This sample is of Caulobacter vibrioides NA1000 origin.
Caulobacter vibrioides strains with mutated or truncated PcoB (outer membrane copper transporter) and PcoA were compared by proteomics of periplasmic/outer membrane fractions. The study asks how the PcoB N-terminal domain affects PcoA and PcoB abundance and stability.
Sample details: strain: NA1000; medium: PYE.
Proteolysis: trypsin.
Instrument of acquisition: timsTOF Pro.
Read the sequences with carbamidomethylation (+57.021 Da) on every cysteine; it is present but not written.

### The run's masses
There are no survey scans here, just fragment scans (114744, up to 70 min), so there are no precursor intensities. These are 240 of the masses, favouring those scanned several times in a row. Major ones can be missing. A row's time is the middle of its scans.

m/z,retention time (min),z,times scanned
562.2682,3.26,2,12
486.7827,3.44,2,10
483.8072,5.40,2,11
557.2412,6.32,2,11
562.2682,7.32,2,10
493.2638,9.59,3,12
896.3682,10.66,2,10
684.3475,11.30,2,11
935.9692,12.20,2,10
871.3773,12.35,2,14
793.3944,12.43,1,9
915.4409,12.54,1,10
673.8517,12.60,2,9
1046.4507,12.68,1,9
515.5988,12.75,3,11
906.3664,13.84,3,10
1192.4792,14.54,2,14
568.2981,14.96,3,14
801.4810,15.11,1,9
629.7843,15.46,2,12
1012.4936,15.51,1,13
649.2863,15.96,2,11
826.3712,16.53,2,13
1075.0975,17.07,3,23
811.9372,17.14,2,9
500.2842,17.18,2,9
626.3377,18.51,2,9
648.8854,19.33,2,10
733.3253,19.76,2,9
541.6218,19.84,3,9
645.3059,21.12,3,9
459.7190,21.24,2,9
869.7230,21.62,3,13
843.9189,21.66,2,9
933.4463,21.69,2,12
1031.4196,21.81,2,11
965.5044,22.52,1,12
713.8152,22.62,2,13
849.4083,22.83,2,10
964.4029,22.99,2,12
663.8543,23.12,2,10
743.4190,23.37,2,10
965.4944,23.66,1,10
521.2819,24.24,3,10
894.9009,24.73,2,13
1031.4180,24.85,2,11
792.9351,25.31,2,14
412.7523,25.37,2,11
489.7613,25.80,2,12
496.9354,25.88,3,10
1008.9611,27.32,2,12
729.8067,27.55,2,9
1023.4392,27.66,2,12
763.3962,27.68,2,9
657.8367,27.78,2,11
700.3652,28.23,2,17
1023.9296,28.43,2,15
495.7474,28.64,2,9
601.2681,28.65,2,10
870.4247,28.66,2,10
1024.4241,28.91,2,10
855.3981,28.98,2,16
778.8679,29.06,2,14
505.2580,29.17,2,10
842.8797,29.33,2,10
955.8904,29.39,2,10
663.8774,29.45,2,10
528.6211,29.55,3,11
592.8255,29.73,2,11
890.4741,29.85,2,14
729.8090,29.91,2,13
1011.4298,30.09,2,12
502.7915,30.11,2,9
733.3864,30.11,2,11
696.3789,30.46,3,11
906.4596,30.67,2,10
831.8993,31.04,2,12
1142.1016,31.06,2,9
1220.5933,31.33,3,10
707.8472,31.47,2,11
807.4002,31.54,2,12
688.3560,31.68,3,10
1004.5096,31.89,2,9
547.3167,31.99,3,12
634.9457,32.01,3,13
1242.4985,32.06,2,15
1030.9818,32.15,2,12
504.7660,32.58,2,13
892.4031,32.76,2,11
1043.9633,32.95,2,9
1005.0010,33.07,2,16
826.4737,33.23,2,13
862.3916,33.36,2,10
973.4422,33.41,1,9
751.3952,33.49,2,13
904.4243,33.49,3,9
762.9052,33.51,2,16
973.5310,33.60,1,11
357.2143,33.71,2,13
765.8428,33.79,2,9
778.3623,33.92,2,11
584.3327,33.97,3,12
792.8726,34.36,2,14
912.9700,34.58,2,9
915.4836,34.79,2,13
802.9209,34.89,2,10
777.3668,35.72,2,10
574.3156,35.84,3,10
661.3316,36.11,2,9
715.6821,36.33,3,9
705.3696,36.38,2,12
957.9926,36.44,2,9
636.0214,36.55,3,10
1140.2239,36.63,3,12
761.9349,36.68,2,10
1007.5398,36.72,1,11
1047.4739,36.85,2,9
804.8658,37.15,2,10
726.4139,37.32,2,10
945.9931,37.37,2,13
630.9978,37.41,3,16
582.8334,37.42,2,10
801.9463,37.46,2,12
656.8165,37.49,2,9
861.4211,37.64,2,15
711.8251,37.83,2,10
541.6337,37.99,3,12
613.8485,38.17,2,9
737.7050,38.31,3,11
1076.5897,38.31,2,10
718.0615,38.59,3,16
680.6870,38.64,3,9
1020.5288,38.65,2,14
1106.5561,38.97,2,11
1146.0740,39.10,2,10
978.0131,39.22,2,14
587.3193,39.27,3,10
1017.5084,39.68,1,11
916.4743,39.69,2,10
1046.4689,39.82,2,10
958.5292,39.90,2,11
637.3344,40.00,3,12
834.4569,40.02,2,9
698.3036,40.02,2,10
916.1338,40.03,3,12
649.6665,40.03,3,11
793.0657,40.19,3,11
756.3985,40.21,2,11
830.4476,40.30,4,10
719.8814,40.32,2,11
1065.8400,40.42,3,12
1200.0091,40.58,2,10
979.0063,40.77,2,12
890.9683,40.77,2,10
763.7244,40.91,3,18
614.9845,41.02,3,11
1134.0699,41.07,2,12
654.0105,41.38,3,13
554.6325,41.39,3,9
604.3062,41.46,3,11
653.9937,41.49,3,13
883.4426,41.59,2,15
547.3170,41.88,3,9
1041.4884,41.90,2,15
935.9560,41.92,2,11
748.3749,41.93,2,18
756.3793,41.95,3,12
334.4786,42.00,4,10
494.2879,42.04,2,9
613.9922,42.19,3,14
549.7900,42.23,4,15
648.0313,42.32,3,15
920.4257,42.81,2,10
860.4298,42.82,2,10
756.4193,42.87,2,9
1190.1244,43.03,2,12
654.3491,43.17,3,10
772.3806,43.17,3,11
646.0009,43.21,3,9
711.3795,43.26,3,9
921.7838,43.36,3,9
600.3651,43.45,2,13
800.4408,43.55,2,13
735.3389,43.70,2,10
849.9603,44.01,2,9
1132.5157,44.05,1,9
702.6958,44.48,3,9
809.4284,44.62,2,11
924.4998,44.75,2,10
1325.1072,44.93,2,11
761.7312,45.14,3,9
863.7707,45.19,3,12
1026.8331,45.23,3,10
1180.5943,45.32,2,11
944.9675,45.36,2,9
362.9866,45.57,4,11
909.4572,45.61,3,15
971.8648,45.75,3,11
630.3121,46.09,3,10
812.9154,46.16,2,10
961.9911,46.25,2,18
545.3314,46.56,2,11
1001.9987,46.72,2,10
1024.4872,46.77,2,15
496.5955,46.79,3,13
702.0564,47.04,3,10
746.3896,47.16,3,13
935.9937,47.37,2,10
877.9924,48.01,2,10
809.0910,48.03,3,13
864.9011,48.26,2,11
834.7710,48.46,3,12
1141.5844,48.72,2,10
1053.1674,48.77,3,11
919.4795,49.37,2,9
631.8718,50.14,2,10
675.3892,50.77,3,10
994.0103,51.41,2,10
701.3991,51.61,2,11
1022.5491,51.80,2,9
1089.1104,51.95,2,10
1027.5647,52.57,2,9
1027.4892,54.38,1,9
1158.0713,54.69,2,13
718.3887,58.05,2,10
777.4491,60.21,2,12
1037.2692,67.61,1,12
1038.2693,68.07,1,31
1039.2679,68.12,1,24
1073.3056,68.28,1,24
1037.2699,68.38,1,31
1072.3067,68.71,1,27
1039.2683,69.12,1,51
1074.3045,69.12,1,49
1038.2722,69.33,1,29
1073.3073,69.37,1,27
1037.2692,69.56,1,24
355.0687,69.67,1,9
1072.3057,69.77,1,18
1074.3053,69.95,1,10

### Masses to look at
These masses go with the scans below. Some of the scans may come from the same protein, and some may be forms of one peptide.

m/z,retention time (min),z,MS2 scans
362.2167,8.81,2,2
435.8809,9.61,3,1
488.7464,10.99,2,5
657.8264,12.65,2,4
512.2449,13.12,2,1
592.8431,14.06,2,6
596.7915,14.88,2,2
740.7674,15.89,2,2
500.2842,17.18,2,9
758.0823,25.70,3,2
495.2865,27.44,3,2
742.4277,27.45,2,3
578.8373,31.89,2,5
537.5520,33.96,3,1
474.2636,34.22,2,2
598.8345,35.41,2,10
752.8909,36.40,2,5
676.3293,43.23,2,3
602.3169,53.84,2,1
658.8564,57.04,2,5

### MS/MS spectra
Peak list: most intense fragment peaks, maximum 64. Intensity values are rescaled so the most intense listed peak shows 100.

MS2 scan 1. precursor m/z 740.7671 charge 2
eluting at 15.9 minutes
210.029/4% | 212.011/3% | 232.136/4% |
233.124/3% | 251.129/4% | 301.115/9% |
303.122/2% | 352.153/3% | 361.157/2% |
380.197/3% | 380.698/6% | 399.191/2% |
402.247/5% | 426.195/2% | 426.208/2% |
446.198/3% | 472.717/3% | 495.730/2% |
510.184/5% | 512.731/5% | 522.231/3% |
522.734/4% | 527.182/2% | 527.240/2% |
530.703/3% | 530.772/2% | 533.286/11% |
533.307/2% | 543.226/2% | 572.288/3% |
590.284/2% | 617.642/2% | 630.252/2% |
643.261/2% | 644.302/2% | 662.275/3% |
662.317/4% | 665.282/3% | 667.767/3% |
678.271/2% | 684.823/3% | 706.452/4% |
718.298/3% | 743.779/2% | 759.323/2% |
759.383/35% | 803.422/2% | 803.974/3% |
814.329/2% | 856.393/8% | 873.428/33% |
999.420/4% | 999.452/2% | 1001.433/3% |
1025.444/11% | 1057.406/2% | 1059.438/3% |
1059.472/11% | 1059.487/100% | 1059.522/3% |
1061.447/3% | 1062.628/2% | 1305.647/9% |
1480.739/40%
Peak annotations: no assignments
Top candidate: not identified

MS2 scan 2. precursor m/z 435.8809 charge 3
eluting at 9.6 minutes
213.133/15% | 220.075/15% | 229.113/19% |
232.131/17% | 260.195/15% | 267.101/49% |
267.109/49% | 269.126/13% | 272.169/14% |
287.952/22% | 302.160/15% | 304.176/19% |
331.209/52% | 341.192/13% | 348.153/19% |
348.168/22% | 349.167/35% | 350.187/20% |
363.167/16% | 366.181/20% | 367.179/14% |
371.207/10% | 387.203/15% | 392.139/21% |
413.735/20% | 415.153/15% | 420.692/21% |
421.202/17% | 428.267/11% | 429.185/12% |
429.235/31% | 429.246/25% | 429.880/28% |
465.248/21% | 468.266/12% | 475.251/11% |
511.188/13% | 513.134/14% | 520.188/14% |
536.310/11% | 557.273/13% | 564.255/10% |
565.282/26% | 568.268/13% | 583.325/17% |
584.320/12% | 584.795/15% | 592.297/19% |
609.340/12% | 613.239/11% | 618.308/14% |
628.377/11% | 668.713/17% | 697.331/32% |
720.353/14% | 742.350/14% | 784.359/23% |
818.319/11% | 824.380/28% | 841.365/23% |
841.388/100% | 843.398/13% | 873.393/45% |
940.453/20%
Peak annotations:
841.388 y9
331.209 y3
267.109 b2
349.167 y7^2
697.331 y7
429.880 prec-H2O^3
824.380 y9-NH3
565.282 y6-NH3
784.359 y8
348.168 b3-H2O
465.248 b4
366.181 b3
940.453 y10
421.202 y9^2
584.795 y12^2
468.266 y4
Top candidate: HEVVGSDGGHVGR (very high)
Protein: DUF2171 domain-containing protein (CCNA_01601, A0A0H3C7U6)

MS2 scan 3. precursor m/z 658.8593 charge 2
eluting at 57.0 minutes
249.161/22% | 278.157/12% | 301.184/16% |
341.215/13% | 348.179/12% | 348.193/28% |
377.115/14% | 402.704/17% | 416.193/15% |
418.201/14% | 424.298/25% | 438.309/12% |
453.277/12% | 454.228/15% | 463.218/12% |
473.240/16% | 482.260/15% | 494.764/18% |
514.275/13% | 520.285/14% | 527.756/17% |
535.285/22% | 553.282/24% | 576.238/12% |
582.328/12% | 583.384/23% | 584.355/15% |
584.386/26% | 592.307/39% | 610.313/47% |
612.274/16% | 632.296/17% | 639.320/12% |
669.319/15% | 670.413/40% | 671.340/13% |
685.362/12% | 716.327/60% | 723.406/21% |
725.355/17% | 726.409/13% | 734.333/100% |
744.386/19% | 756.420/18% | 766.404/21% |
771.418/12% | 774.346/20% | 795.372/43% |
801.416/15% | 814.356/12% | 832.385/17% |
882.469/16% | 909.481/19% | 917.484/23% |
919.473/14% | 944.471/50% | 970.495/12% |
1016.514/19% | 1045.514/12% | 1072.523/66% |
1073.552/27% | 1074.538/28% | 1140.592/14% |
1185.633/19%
Peak annotations:
734.333 b7
1072.523 b11
716.327 b7-H2O
944.471 b9
670.413 y7
348.193 b3
583.384 y6
249.161 a2
1185.633 b12
482.260 int PSSPL
463.218 b4
Top candidate: LYADPSSPLAGLI (very high)
Protein: Thiazole synthase (thiG, B8GWN0)

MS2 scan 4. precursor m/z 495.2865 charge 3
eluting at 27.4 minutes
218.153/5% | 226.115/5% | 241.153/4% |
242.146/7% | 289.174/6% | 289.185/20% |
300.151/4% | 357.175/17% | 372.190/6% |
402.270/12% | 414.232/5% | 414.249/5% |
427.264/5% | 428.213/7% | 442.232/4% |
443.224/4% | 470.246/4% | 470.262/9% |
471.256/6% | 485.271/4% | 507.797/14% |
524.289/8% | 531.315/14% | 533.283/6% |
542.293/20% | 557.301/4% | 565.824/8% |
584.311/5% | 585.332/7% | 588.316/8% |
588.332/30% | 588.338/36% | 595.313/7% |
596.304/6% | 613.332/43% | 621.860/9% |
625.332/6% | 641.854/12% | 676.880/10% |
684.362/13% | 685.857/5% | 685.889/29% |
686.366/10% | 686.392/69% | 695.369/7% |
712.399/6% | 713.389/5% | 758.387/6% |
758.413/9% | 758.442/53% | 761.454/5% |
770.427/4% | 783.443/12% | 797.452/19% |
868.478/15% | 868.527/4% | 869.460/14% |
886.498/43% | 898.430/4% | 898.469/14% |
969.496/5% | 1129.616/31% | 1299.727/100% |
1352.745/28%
Peak annotations:
1299.727 y13
758.442 y8
613.332 y12-NH3^2
886.498 y9
588.338 y6
1129.616 y11
685.889 y14^2
1352.745 y14-H2O
289.185 y3
797.452 b8
357.175 int AGID
868.478 y9-H2O
507.797 y10^2
869.460 y9-NH3
531.315 y5
402.270 y4
641.854 y13-NH3^2
676.880 y14-H2O^2
470.262 b5
621.860 y12^2
242.146 b3
533.283 b11-NH3^2
625.332 b13-NH3^2
372.190 int DKQ
414.232 int GIDK
427.264 int KQAV
218.153 y2
485.271 int IDKQ
443.224 int DKQA
Top candidate: IAGIDKQAVGEIAAK (very high)
Protein: Large ribosomal subunit protein uL6 (rplF, B8H4E9)

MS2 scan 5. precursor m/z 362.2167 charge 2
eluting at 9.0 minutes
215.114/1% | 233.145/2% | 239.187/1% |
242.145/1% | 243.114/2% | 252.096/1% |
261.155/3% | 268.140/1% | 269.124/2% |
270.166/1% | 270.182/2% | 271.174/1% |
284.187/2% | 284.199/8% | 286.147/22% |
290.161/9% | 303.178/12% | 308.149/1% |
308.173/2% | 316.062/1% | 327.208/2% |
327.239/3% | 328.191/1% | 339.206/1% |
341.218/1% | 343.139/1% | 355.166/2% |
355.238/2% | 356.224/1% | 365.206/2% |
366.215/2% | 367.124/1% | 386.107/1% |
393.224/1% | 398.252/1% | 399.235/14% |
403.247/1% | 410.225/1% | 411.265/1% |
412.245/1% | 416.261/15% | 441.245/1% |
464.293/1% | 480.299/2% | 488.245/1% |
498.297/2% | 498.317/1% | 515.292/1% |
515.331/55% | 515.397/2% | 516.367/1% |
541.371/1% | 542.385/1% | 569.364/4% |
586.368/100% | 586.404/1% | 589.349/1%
Peak annotations:
586.368 y6
515.331 y5
416.261 y4
399.235 y4-NH3
303.178 y3
290.161 b3-H2O
284.199 int AVI
308.173 b3
403.247 b4-H2O
341.218 int VIAG
215.114 y2-NH3
398.252 y4-H2O
Top candidate: HAVIAGR (high)
Protein: Thiazole synthase (thiG, B8GWN0)

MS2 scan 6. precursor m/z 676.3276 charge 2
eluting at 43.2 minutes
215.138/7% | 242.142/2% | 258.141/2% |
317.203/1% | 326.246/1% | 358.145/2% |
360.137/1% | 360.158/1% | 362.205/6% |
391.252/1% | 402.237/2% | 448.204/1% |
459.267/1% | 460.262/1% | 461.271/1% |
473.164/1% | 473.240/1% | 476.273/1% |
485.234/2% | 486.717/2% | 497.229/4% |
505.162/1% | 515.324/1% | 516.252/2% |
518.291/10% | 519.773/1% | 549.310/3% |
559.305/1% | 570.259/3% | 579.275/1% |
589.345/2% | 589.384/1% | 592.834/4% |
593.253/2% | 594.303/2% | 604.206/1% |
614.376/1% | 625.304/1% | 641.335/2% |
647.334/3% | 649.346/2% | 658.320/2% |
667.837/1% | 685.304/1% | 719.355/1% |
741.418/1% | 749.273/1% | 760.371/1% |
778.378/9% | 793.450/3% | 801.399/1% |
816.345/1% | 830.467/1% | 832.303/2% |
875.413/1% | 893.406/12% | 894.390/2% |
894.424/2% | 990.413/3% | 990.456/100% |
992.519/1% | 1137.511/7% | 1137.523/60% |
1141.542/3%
Peak annotations:
990.456 y8
1137.523 y9
893.406 y7
518.291 y4
778.378 y6
215.138 b2
362.205 b3
647.334 y5
486.717 y8-H2O^2
760.371 y6-H2O
360.137 int EET
459.267 b4
816.345 b7-H2O
505.162 int DMEE
473.240 int LFPD
Top candidate: TLFPDMEETLR (very high)
Protein: Thiazole synthase (thiG, B8GWN0)

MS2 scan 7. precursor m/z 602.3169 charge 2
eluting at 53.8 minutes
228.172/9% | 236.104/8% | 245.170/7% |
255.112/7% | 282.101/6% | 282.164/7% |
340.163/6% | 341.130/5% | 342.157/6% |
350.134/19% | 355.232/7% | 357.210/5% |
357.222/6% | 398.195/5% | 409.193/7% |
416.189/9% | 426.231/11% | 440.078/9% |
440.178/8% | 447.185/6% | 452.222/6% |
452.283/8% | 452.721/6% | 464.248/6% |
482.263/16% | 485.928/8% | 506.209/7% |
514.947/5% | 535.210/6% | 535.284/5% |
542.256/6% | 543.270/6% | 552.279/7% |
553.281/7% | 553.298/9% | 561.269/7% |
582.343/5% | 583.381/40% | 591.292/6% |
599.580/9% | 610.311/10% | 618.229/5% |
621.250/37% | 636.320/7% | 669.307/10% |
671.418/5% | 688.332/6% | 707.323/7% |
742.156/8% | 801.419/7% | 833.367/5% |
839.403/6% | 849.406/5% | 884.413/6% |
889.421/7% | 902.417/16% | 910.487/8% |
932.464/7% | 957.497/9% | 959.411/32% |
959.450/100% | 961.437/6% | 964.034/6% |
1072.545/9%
Compared with scan 3, this peptide measures about 113.08 Da lighter. The peaks in common include that scan's y6. Moved by the same mass: that scan's b4 to 350.134 (b3 here), b7 to 621.250 (b6 here), b11 to 959.450 (b10 here), b12 to 1072.545 (b11 here).
Peak annotations:
959.450 b10
583.381 y6
621.250 b6
350.134 b3
482.263 int PSSPL
902.417 b9
553.298 int PSSPLA
1072.545 b11
452.283 int PLAGL
355.232 y4-H2O
884.413 b9-H2O
447.185 b4
Top candidate: YADPSSPLAGLI (very high)
Protein: Thiazole synthase (thiG, B8GWN0)

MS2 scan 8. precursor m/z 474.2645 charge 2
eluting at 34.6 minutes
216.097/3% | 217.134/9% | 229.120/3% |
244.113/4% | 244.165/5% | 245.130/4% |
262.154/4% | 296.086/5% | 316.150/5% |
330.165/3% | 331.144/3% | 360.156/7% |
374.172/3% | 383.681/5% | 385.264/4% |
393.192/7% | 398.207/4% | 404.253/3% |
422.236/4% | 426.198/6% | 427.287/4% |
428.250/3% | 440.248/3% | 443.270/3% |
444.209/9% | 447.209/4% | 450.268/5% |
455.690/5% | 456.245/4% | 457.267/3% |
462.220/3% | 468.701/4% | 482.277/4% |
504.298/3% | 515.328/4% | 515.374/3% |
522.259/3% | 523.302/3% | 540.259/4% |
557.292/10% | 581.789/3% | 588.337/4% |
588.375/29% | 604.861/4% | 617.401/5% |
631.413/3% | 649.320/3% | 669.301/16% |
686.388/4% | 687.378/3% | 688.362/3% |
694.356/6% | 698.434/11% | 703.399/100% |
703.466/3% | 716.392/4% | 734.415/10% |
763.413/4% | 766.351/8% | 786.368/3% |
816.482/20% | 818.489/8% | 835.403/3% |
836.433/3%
Peak annotations:
703.399 y6
588.375 y5
816.482 y7
444.209 int DLSQ
217.134 a2
360.156 b3
316.150 int DLS
245.130 b2
Top candidate: MIDLSQIK (moderate)
Protein: DUF2171 domain-containing protein (CCNA_01601, A0A0H3C7U6), if the peptide is right

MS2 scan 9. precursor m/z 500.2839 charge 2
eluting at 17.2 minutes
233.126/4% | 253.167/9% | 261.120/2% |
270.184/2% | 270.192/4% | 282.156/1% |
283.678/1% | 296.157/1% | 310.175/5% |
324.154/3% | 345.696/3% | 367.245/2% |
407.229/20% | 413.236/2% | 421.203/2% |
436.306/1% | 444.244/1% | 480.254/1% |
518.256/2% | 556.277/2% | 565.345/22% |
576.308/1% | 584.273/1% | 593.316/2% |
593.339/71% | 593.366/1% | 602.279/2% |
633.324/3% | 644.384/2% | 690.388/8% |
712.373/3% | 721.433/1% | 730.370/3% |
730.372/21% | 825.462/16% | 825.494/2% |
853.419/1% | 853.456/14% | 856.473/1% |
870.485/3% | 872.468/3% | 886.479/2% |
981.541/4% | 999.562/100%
Peak annotations:
999.562 prec
593.339 b5
565.345 a5
730.372 y6
407.229 y3
825.462 a7
853.456 b7
253.167 b2-NH3
690.388 b6
310.175 y2
270.192 b2
633.324 y5
324.154 int PPE
712.373 y6-H2O
345.696 b6^2
367.245 b3
518.256 y4-H2O
886.479 y7
480.254 int RPPE
584.273 int PPEPY
576.308 b5-NH3
Top candidate: IRPPEPYK (very high)
Protein: Large ribosomal subunit protein uL6 (rplF, B8H4E9)

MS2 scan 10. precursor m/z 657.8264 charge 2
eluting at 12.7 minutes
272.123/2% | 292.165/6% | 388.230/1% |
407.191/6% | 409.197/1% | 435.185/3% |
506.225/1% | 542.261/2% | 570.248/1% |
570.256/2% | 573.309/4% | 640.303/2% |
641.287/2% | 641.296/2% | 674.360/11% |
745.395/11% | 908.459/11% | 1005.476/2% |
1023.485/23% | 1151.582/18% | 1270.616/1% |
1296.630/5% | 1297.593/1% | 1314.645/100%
Peak annotations:
1314.645 prec
1023.485 y10
1151.582 y11
745.395 y8
674.360 y7
908.459 y9
407.191 b3
292.165 b2
573.309 y6
570.256 b4
542.261 a4
641.296 b5
1005.476 y10-H2O
388.230 y4
Top candidate: YKDYATNAAAAR (very high)
Protein: Thiazole synthase (thiG, B8GWN0)

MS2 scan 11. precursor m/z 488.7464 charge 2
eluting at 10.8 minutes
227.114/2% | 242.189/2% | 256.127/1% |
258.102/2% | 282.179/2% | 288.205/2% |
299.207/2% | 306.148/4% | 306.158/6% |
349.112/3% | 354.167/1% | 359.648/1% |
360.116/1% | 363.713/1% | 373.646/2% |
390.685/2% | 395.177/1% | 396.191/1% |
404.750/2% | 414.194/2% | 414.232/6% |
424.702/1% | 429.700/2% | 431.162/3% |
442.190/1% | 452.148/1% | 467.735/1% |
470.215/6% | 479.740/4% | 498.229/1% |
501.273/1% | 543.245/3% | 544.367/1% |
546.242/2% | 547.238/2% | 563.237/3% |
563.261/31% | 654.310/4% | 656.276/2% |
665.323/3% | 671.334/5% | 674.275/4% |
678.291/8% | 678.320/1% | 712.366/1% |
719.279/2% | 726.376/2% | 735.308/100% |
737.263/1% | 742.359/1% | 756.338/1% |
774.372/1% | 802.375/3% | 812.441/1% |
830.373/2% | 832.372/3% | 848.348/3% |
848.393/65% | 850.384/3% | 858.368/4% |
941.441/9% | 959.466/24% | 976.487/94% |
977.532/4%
Peak annotations:
735.308 y6
976.487 prec
848.393 y7
563.261 y4
678.291 y5
306.158 y2
414.232 b4
671.334 b6
654.310 b6-NH3
479.740 prec-H2O^2
802.375 b7
546.242 y4-NH3
299.207 b3
282.179 b3-NH3
830.373 y7-H2O
242.189 b2
359.648 y6-NH3^2
424.702 y7^2
Top candidate: KLGDQEMR (very high)
Protein: Serine acetyltransferase (CCNA_02734, A0A0H3CBB9)

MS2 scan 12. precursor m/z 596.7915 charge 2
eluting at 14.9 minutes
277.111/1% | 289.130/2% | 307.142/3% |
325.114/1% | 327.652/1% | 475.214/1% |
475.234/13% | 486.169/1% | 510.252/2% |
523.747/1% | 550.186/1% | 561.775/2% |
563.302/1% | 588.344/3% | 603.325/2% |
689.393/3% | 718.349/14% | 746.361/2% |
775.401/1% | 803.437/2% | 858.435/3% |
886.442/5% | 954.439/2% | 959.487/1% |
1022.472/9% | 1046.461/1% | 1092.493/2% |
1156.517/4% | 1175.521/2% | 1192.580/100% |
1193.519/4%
Peak annotations:
1192.580 prec
718.349 b6
475.234 y4
1022.472 y8
886.442 b8
307.142 y2
603.325 b5
746.361 y6
Top candidate: AVFERDPACK (very high)
Protein: Serine acetyltransferase (CCNA_02734, A0A0H3CBB9)

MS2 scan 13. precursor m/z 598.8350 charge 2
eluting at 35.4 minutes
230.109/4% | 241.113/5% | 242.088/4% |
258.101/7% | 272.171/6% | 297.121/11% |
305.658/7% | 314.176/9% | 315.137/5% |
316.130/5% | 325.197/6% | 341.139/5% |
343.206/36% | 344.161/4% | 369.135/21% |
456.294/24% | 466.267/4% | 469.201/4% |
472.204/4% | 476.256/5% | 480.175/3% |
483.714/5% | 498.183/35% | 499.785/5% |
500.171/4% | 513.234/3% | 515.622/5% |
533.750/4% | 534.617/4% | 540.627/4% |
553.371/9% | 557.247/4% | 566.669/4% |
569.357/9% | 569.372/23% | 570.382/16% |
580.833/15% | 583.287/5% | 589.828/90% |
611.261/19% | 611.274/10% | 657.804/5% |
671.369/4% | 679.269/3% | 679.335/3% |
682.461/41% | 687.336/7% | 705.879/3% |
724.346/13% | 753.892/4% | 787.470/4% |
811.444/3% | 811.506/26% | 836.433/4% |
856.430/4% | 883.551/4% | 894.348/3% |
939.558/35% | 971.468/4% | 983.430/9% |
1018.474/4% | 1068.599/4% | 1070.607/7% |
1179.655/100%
Peak annotations:
589.828 prec-H2O^2
682.461 y6
343.206 y3
939.558 y9
498.183 b5-NH3
811.506 y7
456.294 y4
569.372 y5
369.135 b4-NH3
611.261 b6-NH3
724.346 b7-NH3
297.121 b3-H2O
272.171 y2
325.197 y3-H2O
1068.599 y10
Top candidate: QEGAELLLAPR (very high)
Protein: Large ribosomal subunit protein uL6 (rplF, B8H4E9)

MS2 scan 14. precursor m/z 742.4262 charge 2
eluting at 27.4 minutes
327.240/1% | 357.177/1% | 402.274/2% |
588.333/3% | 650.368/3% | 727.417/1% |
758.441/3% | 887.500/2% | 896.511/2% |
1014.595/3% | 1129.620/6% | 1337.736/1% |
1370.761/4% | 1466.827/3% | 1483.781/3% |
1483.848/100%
Same neutral mass as scan 4, in a different charge state and at about the same time. The peaks in common include that scan's y4, y6, y8 and y11.
Peak annotations:
1483.848 prec
1129.620 y11
1370.761 y14
588.333 y6
650.368 y13^2
758.441 y8
1014.595 y10
402.274 y4
896.511 b9
1337.736 b14
357.177 int AGID
Top candidate: IAGIDKQAVGEIAAK (very high)
Protein: Large ribosomal subunit protein uL6 (rplF, B8H4E9)

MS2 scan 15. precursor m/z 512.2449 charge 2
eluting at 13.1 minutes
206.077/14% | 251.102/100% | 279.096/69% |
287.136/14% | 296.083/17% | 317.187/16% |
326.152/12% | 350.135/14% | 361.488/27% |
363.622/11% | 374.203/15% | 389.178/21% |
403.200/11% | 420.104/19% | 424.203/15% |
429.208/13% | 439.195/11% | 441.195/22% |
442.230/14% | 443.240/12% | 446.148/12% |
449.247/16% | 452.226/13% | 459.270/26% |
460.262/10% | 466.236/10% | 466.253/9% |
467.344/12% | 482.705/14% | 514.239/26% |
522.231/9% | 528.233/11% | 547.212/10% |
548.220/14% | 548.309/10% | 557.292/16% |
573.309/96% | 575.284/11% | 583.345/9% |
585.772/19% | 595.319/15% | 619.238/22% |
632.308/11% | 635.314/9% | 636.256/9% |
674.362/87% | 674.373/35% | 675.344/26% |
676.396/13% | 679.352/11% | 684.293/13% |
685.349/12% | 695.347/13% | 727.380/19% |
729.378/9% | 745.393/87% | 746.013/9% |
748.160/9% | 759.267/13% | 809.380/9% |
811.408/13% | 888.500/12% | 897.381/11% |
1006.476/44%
Compared with scan 10, this peptide measures about 291.16 Da lighter. The peaks in common include scan 10's y6, y7 and y8. Moved by the same mass: scan 10's b4 to 279.096 (b2 here), b5 to 350.135 (b3 here).
Peak annotations:
251.102 a2
573.309 y6
674.362 y7
745.393 y8
279.096 b2
459.270 y5
619.238 b6-NH3
727.380 y8-H2O
287.136 int ATN
350.135 b3
547.212 b5-H2O
636.256 b6
Top candidate: DYATNAAAAR (very high)
Protein: Thiazole synthase (thiG, B8GWN0)

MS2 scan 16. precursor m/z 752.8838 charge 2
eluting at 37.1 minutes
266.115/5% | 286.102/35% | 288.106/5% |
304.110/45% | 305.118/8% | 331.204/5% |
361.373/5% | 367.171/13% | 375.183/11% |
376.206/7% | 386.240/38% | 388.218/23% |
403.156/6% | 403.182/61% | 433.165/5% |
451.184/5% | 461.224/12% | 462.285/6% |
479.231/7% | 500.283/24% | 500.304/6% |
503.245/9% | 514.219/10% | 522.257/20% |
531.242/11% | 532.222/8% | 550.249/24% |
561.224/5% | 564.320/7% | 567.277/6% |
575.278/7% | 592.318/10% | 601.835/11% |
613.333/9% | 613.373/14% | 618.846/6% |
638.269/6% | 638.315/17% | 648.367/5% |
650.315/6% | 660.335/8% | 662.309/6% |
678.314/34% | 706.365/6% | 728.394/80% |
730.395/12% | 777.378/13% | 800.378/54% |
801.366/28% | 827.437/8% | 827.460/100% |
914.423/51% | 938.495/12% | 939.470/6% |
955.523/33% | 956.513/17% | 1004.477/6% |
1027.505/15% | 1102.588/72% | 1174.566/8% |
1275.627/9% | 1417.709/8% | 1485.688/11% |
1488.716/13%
Peak annotations:
827.460 y8
728.394 y7
1102.588 y10
403.182 b4
304.110 b3
386.240 y4
286.102 b3-H2O
678.314 b6
955.523 y9
550.249 b5
500.283 y5
522.257 a5
613.373 y6
777.378 b7
938.495 y9-NH3
650.315 a6
Top candidate: SSEVFQVDINPAAK (very high)
Protein: Serine acetyltransferase (CCNA_02734, A0A0H3CBB9)
Apparently also in the isolation window: VMTFLNPEADPSGK, charge 2, m/z 753.37; its peaks: y4 388.218, b4 479.231, y5 503.245, b5 592.318, b6 706.365, y8 800.378, y9 914.423, y10 1027.505, y12 1275.627

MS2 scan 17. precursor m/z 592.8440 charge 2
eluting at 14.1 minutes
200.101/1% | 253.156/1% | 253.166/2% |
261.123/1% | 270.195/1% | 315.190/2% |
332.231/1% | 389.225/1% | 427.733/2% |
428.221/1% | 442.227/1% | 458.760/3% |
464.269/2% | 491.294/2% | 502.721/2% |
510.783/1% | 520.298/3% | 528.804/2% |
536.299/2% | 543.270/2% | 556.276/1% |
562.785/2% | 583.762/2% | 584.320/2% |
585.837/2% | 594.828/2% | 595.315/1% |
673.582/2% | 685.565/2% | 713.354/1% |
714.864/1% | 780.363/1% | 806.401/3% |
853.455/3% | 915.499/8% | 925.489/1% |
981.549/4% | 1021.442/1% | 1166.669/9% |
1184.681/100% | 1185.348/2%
Relative to scan 9, this peptide measures about 185.12 Da heavier. Recurring here: that scan's b2 and b7. Moved by the same mass: that scan's y6 to 915.499 (y8 here).
Peak annotations:
1184.681 prec
915.499 y8
981.549 b8
853.455 b7
253.166 b2-NH3
584.320 prec-NH3^2
536.299 y9^2
270.195 b2
510.783 b9-H2O^2
332.231 y3
Top candidate: IRPPEPYKGK (high)
Protein: Large ribosomal subunit protein uL6 (rplF, B8H4E9)

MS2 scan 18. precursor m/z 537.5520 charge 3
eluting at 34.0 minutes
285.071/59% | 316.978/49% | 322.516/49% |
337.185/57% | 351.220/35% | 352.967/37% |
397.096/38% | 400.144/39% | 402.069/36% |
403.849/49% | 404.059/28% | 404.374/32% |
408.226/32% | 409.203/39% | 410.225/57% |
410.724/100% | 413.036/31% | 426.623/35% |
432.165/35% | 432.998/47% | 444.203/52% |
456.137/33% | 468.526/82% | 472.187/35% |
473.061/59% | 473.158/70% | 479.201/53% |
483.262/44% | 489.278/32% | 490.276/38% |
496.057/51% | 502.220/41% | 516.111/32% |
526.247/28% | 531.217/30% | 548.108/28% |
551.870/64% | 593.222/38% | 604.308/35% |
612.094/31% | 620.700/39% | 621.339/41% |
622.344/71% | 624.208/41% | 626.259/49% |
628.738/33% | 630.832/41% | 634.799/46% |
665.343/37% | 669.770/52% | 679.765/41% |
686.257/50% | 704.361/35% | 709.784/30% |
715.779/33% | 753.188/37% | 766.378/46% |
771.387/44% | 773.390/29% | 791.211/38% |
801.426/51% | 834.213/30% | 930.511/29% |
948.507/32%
Peak annotations: no assignments
Top candidate: no confident match

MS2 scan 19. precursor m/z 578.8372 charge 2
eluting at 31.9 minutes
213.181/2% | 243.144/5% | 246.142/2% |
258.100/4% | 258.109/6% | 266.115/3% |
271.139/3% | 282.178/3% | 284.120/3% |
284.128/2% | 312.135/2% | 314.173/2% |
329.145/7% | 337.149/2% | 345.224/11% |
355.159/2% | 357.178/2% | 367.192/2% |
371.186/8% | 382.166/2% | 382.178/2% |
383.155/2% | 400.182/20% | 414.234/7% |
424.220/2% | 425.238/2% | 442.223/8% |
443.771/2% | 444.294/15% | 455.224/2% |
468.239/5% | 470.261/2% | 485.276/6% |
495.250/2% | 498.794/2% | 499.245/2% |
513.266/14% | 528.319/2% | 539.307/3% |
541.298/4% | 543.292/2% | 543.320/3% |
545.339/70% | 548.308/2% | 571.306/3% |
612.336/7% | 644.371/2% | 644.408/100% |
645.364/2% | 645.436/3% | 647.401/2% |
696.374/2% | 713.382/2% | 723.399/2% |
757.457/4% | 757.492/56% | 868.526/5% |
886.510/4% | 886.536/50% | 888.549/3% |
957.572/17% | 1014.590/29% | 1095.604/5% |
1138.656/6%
Peak annotations:
644.408 y6
545.339 y5
757.492 y7
886.536 y8
1014.590 y10
400.182 b5
957.572 y9
444.294 y4
513.266 b6
345.224 y3
329.145 int AGAE
612.336 b7
258.109 int GAE
243.144 a4
868.526 y8-H2O
543.320 y11^2
271.139 b4
495.250 b6-H2O
443.771 y8^2
314.173 int AEI
498.794 y10-H2O^2
528.319 y5-NH3
713.382 b8
Top candidate: AAGAEIVTVAVR (very high)
Protein: Thiazole synthase (thiG, B8GWN0)

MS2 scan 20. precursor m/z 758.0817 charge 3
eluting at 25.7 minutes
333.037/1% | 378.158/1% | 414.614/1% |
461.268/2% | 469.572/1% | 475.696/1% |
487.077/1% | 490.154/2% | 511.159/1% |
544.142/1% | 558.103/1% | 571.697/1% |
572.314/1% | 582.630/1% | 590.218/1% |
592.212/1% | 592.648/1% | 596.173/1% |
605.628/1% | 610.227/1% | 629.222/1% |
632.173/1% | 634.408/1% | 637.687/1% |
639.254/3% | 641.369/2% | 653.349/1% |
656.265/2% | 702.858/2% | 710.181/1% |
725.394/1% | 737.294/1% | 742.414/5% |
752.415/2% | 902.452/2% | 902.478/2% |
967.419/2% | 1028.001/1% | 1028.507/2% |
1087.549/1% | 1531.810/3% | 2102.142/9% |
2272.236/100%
Peak annotations:
2272.236 prec
2102.142 y21
742.414 y8
641.369 y7
902.452 y9
752.415 prec-NH3^3
725.394 y8-NH3
Top candidate: VASGSVVLRPVPAHCTAAGVPAR (low)
Protein: Serine acetyltransferase (CCNA_02734, A0A0H3CBB9), if the peptide is right

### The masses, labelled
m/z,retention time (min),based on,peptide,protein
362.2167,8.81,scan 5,HAVIAGR,thiG
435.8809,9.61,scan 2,HEVVGSDGGHVGR,DUF2171 domain-containing protein (A0A0H3C7U6)
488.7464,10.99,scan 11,KLGDQEMR,Serine acetyltransferase (A0A0H3CBB9)
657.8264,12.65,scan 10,YKDYATNAAAAR,thiG
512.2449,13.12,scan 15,DYATNAAAAR,thiG
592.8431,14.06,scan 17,IRPPEPYKGK,rplF
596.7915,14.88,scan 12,AVFERDPACK,Serine acetyltransferase (A0A0H3CBB9)
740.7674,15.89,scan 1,unlabelled,-
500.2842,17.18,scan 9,IRPPEPYK,rplF
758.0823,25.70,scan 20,VASGSVVLRPVPAHCTAAGVPAR (uncertain),"Serine acetyltransferase (A0A0H3CBB9), if the peptide is right"
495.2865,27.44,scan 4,IAGIDKQAVGEIAAK,rplF
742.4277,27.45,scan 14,IAGIDKQAVGEIAAK,rplF
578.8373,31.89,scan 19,AAGAEIVTVAVR,thiG
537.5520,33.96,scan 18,unlabelled,-
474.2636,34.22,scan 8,MIDLSQIK (uncertain),"DUF2171 domain-containing protein (A0A0H3C7U6), if the peptide is right"
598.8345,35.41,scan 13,QEGAELLLAPR,rplF
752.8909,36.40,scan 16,SSEVFQVDINPAAK,Serine acetyltransferase (A0A0H3CBB9)
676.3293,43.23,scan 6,TLFPDMEETLR,thiG
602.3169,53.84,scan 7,YADPSSPLAGLI,thiG
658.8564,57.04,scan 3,LYADPSSPLAGLI,thiG

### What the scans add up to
- Scans 3, 5, 6, 7, 10, 15 and 19: 7 peptides of Thiazole synthase (thiG, B8GWN0). These scans cover residues 36-59, 121-131, 239-245 and 257-269 of its 269 residues.
- Scans 4, 9, 13, 14 and 17: 4 peptides of Large ribosomal subunit protein uL6 (rplF, B8H4E9). These scans cover residues 45-55, 133-147 and 151-160 of its 177 residues.
- Scans 11, 12 and 16: 3 peptides of Serine acetyltransferase (CCNA_02734, A0A0H3CBB9). These scans cover residues 70-77, 105-114 and 154-167 of its 290 residues. Scan 20 may belong here too.